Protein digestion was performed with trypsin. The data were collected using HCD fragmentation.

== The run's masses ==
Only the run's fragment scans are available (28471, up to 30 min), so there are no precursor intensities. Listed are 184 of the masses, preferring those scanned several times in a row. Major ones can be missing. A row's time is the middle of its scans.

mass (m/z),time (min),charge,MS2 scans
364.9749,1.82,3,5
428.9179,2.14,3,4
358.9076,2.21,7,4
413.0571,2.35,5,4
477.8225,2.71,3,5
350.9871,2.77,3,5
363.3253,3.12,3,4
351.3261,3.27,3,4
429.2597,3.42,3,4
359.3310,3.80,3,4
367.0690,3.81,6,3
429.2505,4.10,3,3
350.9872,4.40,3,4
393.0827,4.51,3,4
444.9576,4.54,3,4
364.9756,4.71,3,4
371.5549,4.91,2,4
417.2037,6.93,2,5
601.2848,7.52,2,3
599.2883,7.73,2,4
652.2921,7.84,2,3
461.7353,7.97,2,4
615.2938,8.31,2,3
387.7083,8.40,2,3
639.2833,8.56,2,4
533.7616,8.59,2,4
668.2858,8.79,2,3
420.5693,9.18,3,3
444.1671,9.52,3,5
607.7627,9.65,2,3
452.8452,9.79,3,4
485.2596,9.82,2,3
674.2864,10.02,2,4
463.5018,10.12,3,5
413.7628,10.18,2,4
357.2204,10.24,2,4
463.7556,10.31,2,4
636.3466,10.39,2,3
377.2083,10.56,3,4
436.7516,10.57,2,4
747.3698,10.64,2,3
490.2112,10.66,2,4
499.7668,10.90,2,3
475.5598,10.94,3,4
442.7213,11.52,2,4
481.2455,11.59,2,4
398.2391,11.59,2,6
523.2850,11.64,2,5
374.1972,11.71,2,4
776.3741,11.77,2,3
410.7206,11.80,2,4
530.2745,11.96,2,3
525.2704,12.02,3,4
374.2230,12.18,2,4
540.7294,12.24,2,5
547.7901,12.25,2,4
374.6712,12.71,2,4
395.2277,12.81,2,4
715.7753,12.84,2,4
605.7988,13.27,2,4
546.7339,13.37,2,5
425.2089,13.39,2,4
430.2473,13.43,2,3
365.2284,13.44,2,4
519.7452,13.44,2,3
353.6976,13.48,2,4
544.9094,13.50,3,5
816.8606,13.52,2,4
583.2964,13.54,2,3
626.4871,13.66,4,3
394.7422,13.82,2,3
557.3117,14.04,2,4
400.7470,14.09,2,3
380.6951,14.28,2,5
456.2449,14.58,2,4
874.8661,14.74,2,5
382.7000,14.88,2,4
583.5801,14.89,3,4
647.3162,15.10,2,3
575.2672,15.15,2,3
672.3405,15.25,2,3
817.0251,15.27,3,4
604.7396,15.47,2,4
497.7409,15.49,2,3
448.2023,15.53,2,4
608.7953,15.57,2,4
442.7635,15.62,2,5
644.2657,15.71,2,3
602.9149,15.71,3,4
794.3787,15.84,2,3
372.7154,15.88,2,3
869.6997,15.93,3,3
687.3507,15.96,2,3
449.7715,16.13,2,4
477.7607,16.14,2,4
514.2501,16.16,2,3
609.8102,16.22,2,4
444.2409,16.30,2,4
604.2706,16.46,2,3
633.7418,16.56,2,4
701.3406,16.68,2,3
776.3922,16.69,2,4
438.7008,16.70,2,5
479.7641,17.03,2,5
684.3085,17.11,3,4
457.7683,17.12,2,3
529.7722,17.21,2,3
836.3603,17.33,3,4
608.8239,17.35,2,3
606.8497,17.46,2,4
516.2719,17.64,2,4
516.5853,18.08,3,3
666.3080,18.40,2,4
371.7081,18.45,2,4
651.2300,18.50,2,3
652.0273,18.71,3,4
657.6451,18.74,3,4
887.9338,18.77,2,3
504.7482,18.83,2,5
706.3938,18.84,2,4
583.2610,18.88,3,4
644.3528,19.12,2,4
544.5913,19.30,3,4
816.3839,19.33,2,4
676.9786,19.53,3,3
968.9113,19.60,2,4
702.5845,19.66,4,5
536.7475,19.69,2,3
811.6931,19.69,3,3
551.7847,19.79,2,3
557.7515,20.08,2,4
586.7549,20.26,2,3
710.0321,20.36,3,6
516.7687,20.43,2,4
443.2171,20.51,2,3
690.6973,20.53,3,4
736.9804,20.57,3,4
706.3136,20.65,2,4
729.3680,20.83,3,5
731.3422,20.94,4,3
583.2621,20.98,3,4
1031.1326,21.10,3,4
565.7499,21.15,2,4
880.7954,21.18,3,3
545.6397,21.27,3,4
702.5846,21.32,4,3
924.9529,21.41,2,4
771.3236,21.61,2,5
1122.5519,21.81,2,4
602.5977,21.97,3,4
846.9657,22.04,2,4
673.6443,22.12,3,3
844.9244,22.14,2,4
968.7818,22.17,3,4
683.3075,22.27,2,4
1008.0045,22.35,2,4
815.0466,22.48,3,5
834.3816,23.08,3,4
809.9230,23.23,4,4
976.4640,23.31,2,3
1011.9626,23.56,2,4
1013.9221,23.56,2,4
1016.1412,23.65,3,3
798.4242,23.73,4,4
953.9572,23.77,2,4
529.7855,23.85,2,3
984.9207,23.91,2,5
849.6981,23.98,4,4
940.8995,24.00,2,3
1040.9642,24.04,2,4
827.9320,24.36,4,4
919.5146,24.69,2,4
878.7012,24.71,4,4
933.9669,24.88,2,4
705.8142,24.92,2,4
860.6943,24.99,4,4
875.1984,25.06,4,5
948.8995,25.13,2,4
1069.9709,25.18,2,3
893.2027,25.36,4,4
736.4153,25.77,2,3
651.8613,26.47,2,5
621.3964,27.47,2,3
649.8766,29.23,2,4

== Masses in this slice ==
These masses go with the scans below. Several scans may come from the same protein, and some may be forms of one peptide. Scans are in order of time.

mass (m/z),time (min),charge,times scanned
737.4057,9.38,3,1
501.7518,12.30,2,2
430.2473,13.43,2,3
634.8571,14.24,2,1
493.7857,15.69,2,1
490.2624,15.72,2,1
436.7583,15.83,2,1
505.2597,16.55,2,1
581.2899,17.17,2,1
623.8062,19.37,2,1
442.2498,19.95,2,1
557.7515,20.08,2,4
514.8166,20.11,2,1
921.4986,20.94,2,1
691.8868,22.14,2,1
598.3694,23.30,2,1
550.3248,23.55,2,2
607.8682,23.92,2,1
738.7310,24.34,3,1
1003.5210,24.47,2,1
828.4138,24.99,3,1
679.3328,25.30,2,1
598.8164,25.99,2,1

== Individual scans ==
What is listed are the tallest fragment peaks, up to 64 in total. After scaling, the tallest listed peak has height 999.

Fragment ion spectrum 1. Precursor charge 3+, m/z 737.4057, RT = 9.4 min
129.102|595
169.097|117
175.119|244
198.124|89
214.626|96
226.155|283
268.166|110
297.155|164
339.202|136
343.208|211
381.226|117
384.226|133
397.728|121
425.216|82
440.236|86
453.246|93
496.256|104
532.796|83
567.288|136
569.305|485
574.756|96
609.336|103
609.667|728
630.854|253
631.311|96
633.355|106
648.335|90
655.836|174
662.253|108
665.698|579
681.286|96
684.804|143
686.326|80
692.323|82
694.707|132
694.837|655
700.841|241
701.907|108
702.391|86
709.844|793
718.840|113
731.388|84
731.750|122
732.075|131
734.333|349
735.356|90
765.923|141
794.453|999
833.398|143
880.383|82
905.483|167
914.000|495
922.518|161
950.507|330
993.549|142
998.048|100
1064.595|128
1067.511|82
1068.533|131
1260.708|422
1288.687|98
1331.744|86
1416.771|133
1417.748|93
Candidate: KSPAPAQQAAPVAAQPKPEPAR (near certain, 99%)
Identified fragments:
- 169.097: int PA
- 175.119: y1
- 198.124: b2-18
- 226.155: int PK
- 268.166: int APV
- 297.155: int PAQ
- 339.202: int AAPV
- 343.208: y3
- 384.226: b4
- 397.728: y7^2
- 425.216: int PAQQ
- 440.236: b9^2
- 453.246: y8-17^2
- 496.256: int PAQQA
- 532.796: y10^2
- 567.288: int PAQQAA
- 569.305: y5
- 609.336: b13^2
- 630.854: y12^2
- 665.698: y20^3
- 694.707: y21^3
- 765.923: y15^2
- 794.453: y7
- 905.483: y8-17
- 914.000: y18^2
- 922.518: y8
- 950.507: b10
- 993.549: y9
- 998.048: y20^2
- 1064.595: y10
- 1260.708: y12
- 1288.687: b14
- 1331.744: y13
- 1416.771: b15

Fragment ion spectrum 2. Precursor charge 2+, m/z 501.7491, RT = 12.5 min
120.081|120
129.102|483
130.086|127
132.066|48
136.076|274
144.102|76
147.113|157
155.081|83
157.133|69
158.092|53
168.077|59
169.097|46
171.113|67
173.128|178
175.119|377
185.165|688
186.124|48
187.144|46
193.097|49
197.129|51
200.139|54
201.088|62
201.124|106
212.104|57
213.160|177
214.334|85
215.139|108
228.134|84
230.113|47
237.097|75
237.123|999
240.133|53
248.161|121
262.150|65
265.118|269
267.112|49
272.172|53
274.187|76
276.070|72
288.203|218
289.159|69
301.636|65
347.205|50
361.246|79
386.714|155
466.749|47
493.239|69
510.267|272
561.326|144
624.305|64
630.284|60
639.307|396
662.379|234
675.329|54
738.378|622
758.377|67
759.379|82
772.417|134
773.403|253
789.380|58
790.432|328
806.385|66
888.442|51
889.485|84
Candidate: TYVEYATR (near certain, 99%)
Identified fragments:
- 136.076: imm(Y)
- 158.092: y1-17
- 175.119: y1
- 237.123: a2
- 265.118: b2
- 347.205: y3
- 510.267: y4
- 639.307: y5
- 738.378: y6

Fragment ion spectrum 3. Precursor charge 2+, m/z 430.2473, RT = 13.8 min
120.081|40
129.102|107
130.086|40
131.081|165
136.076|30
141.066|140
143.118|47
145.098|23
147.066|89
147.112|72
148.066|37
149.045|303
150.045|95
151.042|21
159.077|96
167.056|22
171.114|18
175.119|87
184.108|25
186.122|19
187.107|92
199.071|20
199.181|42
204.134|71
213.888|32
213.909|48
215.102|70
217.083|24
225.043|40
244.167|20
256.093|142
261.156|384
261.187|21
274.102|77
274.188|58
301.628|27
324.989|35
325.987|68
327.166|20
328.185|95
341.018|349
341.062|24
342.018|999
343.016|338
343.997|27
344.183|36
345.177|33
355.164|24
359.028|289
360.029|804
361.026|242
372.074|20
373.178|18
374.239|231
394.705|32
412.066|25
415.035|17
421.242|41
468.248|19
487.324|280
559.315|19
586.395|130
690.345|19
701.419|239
Candidate: GTDVLIGGK (near certain, 99%)
Identified fragments:
- 129.102: y1-18
- 130.086: y1-17
- 131.081: a2
- 141.066: b2-18
- 147.112: y1
- 159.077: b2
- 186.122: y2-18
- 187.107: y2-17
- 204.134: y2
- 244.167: y5^2
- 256.093: b3-18
- 261.156: y3
- 274.102: b3
- 328.185: int DVL
- 345.177: a4
- 355.164: b4-18
- 373.178: b4
- 374.239: y4
- 421.242: p-18^2
- 468.248: b5-18
- 487.324: y5
- 586.395: y6
- 701.419: y7

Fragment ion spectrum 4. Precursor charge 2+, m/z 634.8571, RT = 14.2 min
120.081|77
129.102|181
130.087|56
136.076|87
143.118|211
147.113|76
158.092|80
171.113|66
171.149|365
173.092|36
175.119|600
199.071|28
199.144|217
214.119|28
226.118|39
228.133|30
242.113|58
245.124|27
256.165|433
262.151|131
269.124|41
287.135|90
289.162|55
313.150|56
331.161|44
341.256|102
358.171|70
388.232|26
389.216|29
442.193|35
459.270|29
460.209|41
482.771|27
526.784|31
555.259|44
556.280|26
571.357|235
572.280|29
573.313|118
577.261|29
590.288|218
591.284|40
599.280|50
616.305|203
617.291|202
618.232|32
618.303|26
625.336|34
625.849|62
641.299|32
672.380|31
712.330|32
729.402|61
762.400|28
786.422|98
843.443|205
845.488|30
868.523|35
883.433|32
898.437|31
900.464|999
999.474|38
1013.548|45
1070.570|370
Candidate: VVGIGGGGVNAVNR (near certain, 99%)
Identified fragments:
- 143.118: int GI-28
- 158.092: y1-17
- 171.113: int GI
- 171.149: a2
- 175.119: y1
- 199.144: b2
- 214.119: int VN
- 228.133: int GIG
- 256.165: b3
- 289.162: y2
- 388.232: y3
- 459.270: y4
- 556.280: y5-17
- 573.313: y5
- 625.849: p-18^2
- 672.380: y6
- 729.402: y7
- 786.422: y8
- 843.443: y9
- 883.433: y10-17
- 900.464: y10
- 1013.548: y11
- 1070.570: y12

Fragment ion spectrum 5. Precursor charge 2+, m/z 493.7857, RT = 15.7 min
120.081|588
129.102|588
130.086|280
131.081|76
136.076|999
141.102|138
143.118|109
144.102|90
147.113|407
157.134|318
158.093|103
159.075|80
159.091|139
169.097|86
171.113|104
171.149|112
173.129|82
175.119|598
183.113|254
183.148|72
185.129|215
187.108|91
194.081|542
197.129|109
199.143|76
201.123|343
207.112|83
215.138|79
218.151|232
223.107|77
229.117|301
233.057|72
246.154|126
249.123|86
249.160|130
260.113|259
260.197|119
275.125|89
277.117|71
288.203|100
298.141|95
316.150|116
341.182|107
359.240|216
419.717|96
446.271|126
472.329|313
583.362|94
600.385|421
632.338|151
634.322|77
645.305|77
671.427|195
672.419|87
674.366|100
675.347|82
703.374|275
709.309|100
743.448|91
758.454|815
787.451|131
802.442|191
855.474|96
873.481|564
Candidate: LDSAQILAR (near certain, 99%)
Identified fragments:
- 158.093: y1-17
- 175.119: y1
- 201.123: a2
- 229.117: b2
- 246.154: y2
- 298.141: b3-18
- 316.150: b3
- 359.240: y3
- 472.329: y4
- 583.362: y5-17
- 600.385: y5
- 671.427: y6
- 758.454: y7
- 855.474: y8-18
- 873.481: y8

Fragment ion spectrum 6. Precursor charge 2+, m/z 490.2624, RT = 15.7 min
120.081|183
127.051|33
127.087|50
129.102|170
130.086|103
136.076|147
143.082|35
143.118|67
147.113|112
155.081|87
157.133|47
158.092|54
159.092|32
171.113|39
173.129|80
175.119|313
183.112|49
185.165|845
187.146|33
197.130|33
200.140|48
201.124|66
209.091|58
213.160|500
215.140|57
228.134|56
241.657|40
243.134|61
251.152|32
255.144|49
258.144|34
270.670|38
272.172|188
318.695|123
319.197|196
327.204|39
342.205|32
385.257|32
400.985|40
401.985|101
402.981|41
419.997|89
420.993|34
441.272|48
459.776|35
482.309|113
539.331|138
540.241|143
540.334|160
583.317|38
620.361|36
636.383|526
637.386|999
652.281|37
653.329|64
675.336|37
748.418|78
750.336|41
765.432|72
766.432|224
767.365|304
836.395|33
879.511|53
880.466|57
Candidate: VLNISYDR (near certain, 99%)
Identified fragments:
- 136.076: imm(Y)
- 158.092: y1-17
- 175.119: y1
- 185.165: a2
- 213.160: b2
- 327.204: b3
- 540.241: y4
- 653.329: y5
- 750.336: y6-17
- 767.365: y6
- 880.466: y7

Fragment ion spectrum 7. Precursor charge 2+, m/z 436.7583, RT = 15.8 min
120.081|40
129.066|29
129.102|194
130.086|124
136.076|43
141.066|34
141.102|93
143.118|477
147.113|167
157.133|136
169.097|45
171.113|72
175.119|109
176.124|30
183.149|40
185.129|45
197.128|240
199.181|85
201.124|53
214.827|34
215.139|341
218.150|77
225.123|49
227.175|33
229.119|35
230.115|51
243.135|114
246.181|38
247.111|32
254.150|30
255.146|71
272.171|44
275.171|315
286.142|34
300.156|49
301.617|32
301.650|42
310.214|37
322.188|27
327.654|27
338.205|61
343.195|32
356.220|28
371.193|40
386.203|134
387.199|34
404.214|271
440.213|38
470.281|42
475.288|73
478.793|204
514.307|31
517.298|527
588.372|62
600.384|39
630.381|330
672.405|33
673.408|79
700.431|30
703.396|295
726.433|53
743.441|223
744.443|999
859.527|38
Candidate: ELILEGAK (near certain, 99%)
Identified fragments:
- 129.102: y1-18
- 130.086: y1-17
- 147.113: y1
- 201.124: y2-17
- 215.139: a2
- 218.150: y2
- 225.123: b2-18
- 243.135: b2
- 275.171: y3
- 300.156: int LEG
- 338.205: b3-18
- 356.220: b3
- 371.193: int LEGA
- 386.203: y4-18
- 404.214: y4
- 517.298: y5
- 630.381: y6
- 726.433: y7-17

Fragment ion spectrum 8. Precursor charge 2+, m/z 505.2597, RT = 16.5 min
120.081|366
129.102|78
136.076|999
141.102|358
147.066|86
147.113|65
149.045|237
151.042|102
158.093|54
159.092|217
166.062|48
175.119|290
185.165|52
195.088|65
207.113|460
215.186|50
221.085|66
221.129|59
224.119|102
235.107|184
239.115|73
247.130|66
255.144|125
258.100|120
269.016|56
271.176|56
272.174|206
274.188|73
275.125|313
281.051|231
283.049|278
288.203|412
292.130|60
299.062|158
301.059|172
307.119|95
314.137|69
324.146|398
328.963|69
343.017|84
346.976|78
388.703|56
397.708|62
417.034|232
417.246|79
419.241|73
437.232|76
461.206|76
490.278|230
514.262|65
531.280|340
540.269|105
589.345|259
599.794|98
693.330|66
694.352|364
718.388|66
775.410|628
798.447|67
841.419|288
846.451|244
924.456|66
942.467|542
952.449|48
Candidate: YAGEVAFPR (near certain, 99%)
Identified fragments:
- 120.081: imm(F)
- 136.076: imm(Y)
- 158.093: y1-17
- 175.119: y1
- 207.113: a2
- 235.107: b2
- 255.144: y2-17
- 272.174: y2
- 292.130: b3
- 419.241: y3
- 490.278: y4
- 589.345: y5
- 718.388: y6
- 775.410: y7
- 846.451: y8

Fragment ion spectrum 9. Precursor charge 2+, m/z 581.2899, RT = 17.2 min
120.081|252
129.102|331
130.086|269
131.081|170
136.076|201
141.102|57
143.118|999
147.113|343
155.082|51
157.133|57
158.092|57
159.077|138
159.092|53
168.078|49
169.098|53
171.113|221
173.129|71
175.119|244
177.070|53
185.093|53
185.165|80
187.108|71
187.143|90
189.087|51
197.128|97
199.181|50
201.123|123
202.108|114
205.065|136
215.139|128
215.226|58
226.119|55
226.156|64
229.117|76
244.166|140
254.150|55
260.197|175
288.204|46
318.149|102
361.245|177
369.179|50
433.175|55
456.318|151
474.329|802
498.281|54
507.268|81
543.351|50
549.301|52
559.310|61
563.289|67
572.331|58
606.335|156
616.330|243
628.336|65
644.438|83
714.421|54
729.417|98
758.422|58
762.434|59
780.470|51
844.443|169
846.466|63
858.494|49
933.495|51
Candidate: M(+15.99)GLDIGPESVK (very likely, 90%)
Identified fragments:
- 129.102: y1-18
- 130.086: y1-17
- 147.113: y1
- 177.070: a2
- 205.065: b2
- 254.150: b3-64
- 318.149: b3
- 369.179: b4-64
- 433.175: b4
- 549.301: p-64^2
- 559.310: y5
- 616.330: y6
- 729.417: y7
- 844.443: y8

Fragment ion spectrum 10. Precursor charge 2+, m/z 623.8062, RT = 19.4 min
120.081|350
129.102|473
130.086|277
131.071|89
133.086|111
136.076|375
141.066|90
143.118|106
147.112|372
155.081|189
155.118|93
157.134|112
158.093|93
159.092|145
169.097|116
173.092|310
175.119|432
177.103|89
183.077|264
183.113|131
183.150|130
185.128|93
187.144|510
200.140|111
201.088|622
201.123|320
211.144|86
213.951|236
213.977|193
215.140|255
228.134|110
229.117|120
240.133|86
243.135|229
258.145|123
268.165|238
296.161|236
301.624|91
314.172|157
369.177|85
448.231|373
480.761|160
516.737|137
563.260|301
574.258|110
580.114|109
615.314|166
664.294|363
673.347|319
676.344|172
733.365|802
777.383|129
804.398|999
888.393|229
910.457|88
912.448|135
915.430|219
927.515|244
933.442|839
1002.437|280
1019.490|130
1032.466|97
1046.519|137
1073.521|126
Candidate: EAIEAGIDSWR (near certain, 99%)
Identified fragments:
- 157.134: int AI-28
- 158.093: y1-17
- 159.092: imm(W)
- 173.092: a2
- 175.119: y1
- 183.077: b2-18
- 185.128: int AI
- 201.088: b2
- 201.123: int ID-28
- 215.140: int IE-28
- 229.117: int ID
- 243.135: int IE
- 296.161: b3-18
- 314.172: b3
- 448.231: y3
- 563.260: y4
- 676.344: y5
- 733.365: y6
- 804.398: y7
- 915.430: y8-18
- 933.442: y8
- 1046.519: y9

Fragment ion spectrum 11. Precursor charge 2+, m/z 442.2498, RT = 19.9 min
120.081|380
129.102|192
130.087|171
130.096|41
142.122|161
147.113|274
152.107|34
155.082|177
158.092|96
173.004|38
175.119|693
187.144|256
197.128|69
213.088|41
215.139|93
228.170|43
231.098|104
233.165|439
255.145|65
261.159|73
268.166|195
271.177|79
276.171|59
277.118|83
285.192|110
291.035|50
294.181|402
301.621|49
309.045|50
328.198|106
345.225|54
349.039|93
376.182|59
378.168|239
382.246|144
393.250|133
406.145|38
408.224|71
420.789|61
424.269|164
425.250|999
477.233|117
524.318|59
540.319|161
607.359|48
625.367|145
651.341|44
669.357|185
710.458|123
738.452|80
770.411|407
Candidate: ITEFVFK (near certain, 99%)
Identified fragments:
- 120.081: imm(F)
- 129.102: y1-18
- 130.087: y1-17
- 147.113: y1
- 187.144: a2
- 197.128: b2-18
- 215.139: b2
- 276.171: y2-18
- 294.181: y2
- 378.168: int TEF
- 393.250: y3
- 477.233: int TEFV
- 540.319: y4
- 651.341: y5-18
- 669.357: y5
- 770.411: y6

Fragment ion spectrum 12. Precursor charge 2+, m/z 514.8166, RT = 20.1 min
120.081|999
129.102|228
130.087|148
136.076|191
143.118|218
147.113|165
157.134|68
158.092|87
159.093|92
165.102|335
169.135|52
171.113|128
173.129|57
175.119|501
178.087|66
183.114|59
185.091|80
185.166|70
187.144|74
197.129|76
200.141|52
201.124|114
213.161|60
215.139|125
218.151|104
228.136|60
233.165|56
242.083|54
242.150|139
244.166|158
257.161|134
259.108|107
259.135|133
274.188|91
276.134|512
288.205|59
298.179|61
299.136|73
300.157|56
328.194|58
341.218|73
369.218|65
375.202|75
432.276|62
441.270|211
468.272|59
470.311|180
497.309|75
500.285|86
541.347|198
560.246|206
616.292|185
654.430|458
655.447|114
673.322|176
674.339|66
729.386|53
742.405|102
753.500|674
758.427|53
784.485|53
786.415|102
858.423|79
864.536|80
Candidate: FQVLAPVVR (near certain, 99%)
Identified fragments:
- 120.081: imm(F)
- 158.092: y1-17
- 169.135: int PV-28
- 175.119: y1
- 185.166: int VL-28
- 197.129: int PV
- 200.141: int QV-28
- 213.161: int VL
- 228.136: int QV
- 257.161: y2-17
- 259.108: b2-17
- 274.188: y2
- 276.134: b2
- 341.218: int QVL
- 375.202: b3
- 470.311: y4
- 541.347: y5
- 654.430: y6
- 753.500: y7
- 864.536: y8-17

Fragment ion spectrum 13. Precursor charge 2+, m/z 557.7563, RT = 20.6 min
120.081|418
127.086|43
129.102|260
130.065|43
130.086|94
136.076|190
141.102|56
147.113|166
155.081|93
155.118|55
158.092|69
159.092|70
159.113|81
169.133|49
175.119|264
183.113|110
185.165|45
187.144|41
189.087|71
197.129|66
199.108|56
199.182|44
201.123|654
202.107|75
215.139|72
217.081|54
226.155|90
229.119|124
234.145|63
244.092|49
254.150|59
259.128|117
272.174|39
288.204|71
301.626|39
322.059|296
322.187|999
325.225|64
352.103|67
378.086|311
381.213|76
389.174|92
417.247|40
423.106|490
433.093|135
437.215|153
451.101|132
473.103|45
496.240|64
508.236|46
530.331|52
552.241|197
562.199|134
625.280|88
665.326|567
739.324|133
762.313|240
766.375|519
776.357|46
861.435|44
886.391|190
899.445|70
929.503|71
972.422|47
Candidate: DLFNEDFSK (near certain, 99%)
Identified fragments:
- 120.081: imm(F)
- 129.102: y1-18
- 130.086: y1-17
- 147.113: y1
- 201.123: a2
- 229.119: b2
- 234.145: y2
- 381.213: y3
- 496.240: y4
- 625.280: y5
- 739.324: y6
- 886.391: y7

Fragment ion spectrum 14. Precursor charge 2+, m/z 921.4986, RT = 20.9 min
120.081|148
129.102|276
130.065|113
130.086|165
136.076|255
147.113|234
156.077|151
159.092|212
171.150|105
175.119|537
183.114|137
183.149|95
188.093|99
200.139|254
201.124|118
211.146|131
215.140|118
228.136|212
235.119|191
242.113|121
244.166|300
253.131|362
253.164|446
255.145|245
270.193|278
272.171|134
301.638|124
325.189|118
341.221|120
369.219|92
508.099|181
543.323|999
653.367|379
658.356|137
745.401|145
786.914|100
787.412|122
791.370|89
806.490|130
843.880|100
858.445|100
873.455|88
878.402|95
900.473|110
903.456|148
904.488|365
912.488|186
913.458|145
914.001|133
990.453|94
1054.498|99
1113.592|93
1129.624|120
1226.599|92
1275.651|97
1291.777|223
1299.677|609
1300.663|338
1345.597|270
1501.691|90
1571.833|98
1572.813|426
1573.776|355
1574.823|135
Candidate: LRPSFGAVNLEDISAPR (very likely, 90%)
Identified fragments:
- 120.081: imm(F)
- 175.119: y1
- 228.136: int GAV
- 253.164: b2-17
- 255.145: y2-17
- 270.193: b2
- 272.171: y2
- 543.323: y5
- 658.356: b6
- 786.914: y15^2
- 787.412: y15^2 iso1
- 900.473: y8
- 912.488: p-18^2
- 1113.592: y10
- 1299.677: b12
- 1572.813: y15

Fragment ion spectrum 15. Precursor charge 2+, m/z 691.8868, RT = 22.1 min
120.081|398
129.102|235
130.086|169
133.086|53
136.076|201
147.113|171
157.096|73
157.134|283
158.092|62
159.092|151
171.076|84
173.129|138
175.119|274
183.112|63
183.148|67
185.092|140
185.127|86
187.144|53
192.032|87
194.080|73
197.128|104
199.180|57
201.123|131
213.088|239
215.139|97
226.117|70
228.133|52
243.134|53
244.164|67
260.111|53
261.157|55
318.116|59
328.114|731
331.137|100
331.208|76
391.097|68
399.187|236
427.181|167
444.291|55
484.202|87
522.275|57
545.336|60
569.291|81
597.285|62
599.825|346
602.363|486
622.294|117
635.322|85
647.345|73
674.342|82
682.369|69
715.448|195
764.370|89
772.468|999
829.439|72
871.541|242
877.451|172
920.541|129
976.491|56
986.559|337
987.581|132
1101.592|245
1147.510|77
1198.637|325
Candidate: ALPDDVGLGTLGVR (near certain, 99%)
Identified fragments:
- 129.102: int VG-28
- 157.096: int VG
- 157.134: a2
- 158.092: y1-17
- 175.119: y1
- 185.092: int PD-28
- 185.127: b2
- 187.144: int TL-28
- 197.128: int TL-18
- 213.088: int PD
- 215.139: int TL
- 228.133: int GLG
- 328.114: int PDD
- 331.208: y3
- 427.181: int PDDV
- 444.291: y4
- 484.202: int PDDVG
- 545.336: y5
- 597.285: int PDDVGL
- 599.825: y12^2
- 602.363: y6
- 715.448: y7
- 772.468: y8
- 871.541: y9
- 986.559: y10
- 1101.592: y11
- 1198.637: y12

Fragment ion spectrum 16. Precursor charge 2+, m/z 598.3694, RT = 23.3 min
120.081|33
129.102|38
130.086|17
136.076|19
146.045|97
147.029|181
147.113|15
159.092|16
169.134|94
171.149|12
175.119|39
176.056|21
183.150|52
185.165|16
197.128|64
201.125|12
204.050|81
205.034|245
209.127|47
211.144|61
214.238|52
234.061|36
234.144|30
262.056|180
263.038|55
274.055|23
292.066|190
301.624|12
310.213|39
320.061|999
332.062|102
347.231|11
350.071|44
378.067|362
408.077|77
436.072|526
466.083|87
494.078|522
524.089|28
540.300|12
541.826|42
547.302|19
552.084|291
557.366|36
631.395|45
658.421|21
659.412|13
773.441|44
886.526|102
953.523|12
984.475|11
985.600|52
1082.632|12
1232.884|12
Candidate: LPVLDTPLLSK (very likely, 90%)
Identified fragments:
- 129.102: y1-18
- 130.086: y1-17
- 147.113: y1
- 183.150: a2
- 211.144: b2
- 234.144: y2
- 310.213: b3
- 347.231: y3
- 541.826: y10^2
- 557.366: y5
- 658.421: y6
- 773.441: y7
- 886.526: y8
- 985.600: y9
- 1082.632: y10

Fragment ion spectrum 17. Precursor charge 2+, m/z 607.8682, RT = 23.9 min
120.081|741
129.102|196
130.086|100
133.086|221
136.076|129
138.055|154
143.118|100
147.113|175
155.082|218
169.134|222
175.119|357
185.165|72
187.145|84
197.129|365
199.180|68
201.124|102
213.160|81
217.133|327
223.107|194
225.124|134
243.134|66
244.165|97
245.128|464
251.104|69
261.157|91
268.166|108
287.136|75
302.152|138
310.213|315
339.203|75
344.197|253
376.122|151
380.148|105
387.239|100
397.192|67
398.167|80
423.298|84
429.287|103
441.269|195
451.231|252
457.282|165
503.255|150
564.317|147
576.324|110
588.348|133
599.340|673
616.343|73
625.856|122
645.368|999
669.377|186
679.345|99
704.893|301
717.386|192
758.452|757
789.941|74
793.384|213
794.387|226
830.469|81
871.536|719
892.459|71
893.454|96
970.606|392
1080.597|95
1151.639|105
Candidate: FPVLLGGAALTR (near certain, 99%)
Identified fragments:
- 120.081: imm(F)
- 169.134: int PV-28
- 175.119: y1
- 185.165: int VL-28
- 197.129: int PV
- 213.160: int VL
- 217.133: a2
- 245.128: b2
- 310.213: int PVL
- 344.197: b3
- 423.298: int PVLL
- 429.287: a4
- 457.282: b4
- 588.348: y6
- 645.368: y7
- 758.452: y8
- 871.536: y9
- 970.606: y10

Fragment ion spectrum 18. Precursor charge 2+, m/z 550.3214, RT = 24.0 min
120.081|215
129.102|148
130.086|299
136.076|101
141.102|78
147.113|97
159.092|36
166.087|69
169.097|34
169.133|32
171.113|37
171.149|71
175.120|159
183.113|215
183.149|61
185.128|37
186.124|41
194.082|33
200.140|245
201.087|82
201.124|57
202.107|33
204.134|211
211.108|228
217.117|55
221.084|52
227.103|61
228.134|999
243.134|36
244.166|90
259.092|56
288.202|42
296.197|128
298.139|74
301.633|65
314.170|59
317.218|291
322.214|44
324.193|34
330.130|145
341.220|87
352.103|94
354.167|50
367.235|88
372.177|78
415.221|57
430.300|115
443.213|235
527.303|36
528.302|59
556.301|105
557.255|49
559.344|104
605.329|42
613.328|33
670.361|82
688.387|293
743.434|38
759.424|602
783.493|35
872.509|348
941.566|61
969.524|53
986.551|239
Candidate: INIAEEILGK (near certain, 99%)
Identified fragments:
- 129.102: y1-18
- 130.086: y1-17
- 147.113: y1
- 171.113: int LG
- 185.128: int IA
- 186.124: y2-18
- 200.140: a2
- 201.087: int AE
- 204.134: y2
- 211.108: b2-17
- 228.134: b2
- 243.134: int EI
- 259.092: int EE
- 314.170: int IAE
- 317.218: y3
- 324.193: b3-17
- 330.130: int AEE
- 341.220: b3
- 354.167: int EEI-18
- 372.177: int EEI
- 430.300: y4
- 443.213: int IAEE
- 559.344: y5
- 688.387: y6
- 759.424: y7
- 872.509: y8
- 969.524: y9-17
- 986.551: y9

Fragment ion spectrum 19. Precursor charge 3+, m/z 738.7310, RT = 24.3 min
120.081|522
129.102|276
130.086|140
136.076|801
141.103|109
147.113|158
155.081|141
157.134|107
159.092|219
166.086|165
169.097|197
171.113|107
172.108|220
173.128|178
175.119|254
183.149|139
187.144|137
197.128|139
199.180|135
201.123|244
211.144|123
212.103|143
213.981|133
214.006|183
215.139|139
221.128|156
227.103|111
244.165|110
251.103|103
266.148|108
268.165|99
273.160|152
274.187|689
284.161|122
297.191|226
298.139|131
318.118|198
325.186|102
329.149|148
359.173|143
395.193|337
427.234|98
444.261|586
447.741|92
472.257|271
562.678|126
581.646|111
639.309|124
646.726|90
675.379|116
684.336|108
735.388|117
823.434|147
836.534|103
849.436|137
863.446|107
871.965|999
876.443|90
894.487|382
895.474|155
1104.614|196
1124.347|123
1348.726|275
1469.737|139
Candidate: FGPGLPPAEPFPLPIHTGDVR (very likely, 90%)
Identified fragments:
- 120.081: imm(F)
- 175.119: y1
- 212.103: int GPG
- 266.148: int PPA
- 268.165: int PGL
- 274.187: y2
- 298.139: int PAE
- 325.186: int GPGL
- 359.173: b4
- 395.193: int PPAE
- 444.261: a5
- 447.741: y8^2
- 472.257: b5
- 639.309: int PPAEPF
- 684.336: y6
- 823.434: y15^2
- 863.446: y16-17^2
- 871.965: y16^2
- 894.487: y8
- 1104.614: y10
- 1348.726: y12

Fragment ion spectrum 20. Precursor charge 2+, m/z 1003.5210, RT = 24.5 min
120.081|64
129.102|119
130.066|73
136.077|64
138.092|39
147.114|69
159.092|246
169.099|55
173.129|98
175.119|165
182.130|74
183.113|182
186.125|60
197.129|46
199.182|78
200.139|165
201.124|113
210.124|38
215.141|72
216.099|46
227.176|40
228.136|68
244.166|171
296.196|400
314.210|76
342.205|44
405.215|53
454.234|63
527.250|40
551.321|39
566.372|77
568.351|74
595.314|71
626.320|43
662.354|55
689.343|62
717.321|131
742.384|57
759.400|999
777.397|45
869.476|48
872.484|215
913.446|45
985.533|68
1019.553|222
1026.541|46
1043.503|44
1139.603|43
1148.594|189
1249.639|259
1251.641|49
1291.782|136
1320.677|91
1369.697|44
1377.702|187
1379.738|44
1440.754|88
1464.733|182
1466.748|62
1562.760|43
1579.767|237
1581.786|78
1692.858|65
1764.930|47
Candidate: VTIIDSGATEFLPGSLTER (near certain, 99%)
Identified fragments:
- 120.081: imm(F)
- 173.129: a2
- 175.119: y1
- 183.113: b2-18
- 197.129: int TI-18
- 199.182: int II-28
- 201.124: b2
- 215.141: int TI
- 216.099: int SGA
- 227.176: int II
- 296.196: b3-18
- 314.210: b3
- 342.205: int IID
- 405.215: y3
- 662.354: y6
- 742.384: y7-17
- 759.400: y7
- 872.484: y8
- 1019.553: y9
- 1148.594: y10
- 1249.639: y11
- 1320.677: y12
- 1377.702: y13
- 1464.733: y14
- 1579.767: y15
- 1692.858: y16

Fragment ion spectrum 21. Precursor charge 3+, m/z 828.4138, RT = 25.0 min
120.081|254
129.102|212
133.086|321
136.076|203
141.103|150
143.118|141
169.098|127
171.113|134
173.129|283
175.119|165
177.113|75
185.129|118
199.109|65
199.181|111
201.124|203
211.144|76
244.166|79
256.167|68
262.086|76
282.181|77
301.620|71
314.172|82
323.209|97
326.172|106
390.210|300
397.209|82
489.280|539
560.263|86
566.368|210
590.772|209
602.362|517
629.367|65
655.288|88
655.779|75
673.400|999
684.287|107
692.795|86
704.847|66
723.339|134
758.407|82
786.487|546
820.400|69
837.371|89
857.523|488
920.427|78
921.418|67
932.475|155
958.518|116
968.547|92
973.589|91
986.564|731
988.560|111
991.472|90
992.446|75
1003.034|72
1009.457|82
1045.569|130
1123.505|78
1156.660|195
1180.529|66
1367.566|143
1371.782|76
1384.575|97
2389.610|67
Candidate: APIDYYNTANGM(+15.99)GLEALALVNTR (near certain, 99%)
Identified fragments:
- 136.076: imm(Y)
- 141.103: a2
- 143.118: int GL-28
- 169.098: b2
- 171.113: int GL
- 175.119: y1
- 185.129: int AL
- 211.144: int PI
- 256.167: int ALA
- 262.086: int GM(+15.99)G
- 282.181: b3
- 314.172: int LEA
- 326.172: int PID
- 390.210: y3
- 397.209: b4
- 489.280: y4
- 560.263: b5
- 602.362: y5
- 673.400: y6
- 723.339: b6
- 786.487: y7
- 837.371: b7
- 857.523: y8
- 920.427: b8-18
- 968.547: y9-18
- 986.564: y9
- 992.446: b9-17
- 1009.457: b9
- 1123.505: b10
- 1156.660: y11
- 1180.529: b11
- 1367.566: b13-17
- 1384.575: b13

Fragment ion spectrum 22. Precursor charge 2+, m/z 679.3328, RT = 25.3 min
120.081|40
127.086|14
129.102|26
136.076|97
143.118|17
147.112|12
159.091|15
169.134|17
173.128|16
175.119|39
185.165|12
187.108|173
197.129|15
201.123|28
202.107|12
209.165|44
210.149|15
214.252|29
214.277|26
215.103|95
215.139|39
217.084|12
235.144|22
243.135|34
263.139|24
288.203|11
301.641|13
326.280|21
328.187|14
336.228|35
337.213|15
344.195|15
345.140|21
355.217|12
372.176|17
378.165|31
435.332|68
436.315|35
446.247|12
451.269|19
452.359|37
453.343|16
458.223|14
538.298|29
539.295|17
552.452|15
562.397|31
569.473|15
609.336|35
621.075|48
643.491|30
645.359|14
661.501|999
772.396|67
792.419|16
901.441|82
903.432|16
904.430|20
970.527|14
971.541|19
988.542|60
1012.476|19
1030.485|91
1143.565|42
Candidate: DVLEEYASYLR (near certain, 99%)
Identified fragments:
- 136.076: imm(Y)
- 175.119: y1
- 187.108: a2
- 215.103: b2
- 288.203: y2
- 328.187: b3
- 372.176: int LEE
- 451.269: y3
- 538.298: y4
- 609.336: y5
- 772.396: y6
- 901.441: y7
- 1012.476: y8-18
- 1030.485: y8
- 1143.565: y9

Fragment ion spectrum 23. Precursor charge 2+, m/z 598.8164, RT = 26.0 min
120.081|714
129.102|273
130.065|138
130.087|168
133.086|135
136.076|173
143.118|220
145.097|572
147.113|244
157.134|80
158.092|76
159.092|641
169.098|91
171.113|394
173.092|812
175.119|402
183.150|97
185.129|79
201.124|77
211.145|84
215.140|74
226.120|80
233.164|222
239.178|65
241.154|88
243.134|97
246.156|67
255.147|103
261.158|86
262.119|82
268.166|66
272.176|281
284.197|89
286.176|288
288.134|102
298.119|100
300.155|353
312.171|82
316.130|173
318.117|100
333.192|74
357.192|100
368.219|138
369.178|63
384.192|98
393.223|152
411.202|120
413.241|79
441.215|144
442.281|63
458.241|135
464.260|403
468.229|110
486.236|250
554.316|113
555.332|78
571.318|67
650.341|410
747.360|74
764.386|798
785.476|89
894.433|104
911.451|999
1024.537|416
Candidate: TALFNWAFAR (near certain, 99%)
Identified fragments:
- 120.081: imm(F)
- 145.097: a2
- 157.134: int AL-28
- 158.092: y1-17
- 159.092: imm(W)
- 173.092: b2
- 175.119: y1
- 185.129: int AL
- 233.164: int LF-28
- 246.156: y2
- 261.158: int LF
- 262.119: int FN
- 268.166: b3-18
- 286.176: b3
- 393.223: y3
- 464.260: y4
- 650.341: y5
- 747.360: y6-17
- 764.386: y6
- 894.433: y7-17
- 911.451: y7
- 1024.537: y8

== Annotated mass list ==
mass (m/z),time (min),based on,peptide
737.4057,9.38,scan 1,KSPAPAQQAAPVAAQPKPEPAR
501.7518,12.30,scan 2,TYVEYATR
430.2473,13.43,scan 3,GTDVLIGGK
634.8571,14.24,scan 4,VVGIGGGGVNAVNR
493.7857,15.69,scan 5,LDSAQILAR
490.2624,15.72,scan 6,VLNISYDR
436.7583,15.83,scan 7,ELILEGAK
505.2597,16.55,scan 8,YAGEVAFPR
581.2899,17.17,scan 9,M(+15.99)GLDIGPESVK
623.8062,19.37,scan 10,EAIEAGIDSWR
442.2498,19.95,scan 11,ITEFVFK
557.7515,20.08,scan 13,DLFNEDFSK
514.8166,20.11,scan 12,FQVLAPVVR
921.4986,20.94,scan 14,LRPSFGAVNLEDISAPR
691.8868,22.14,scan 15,ALPDDVGLGTLGVR
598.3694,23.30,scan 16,LPVLDTPLLSK
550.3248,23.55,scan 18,INIAEEILGK
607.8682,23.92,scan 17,FPVLLGGAALTR
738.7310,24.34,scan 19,FGPGLPPAEPFPLPIHTGDVR
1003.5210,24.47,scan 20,VTIIDSGATEFLPGSLTER
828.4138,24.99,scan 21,APIDYYNTANGM(+15.99)GLEALALVNTR
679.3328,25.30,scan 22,DVLEEYASYLR
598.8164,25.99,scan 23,TALFNWAFAR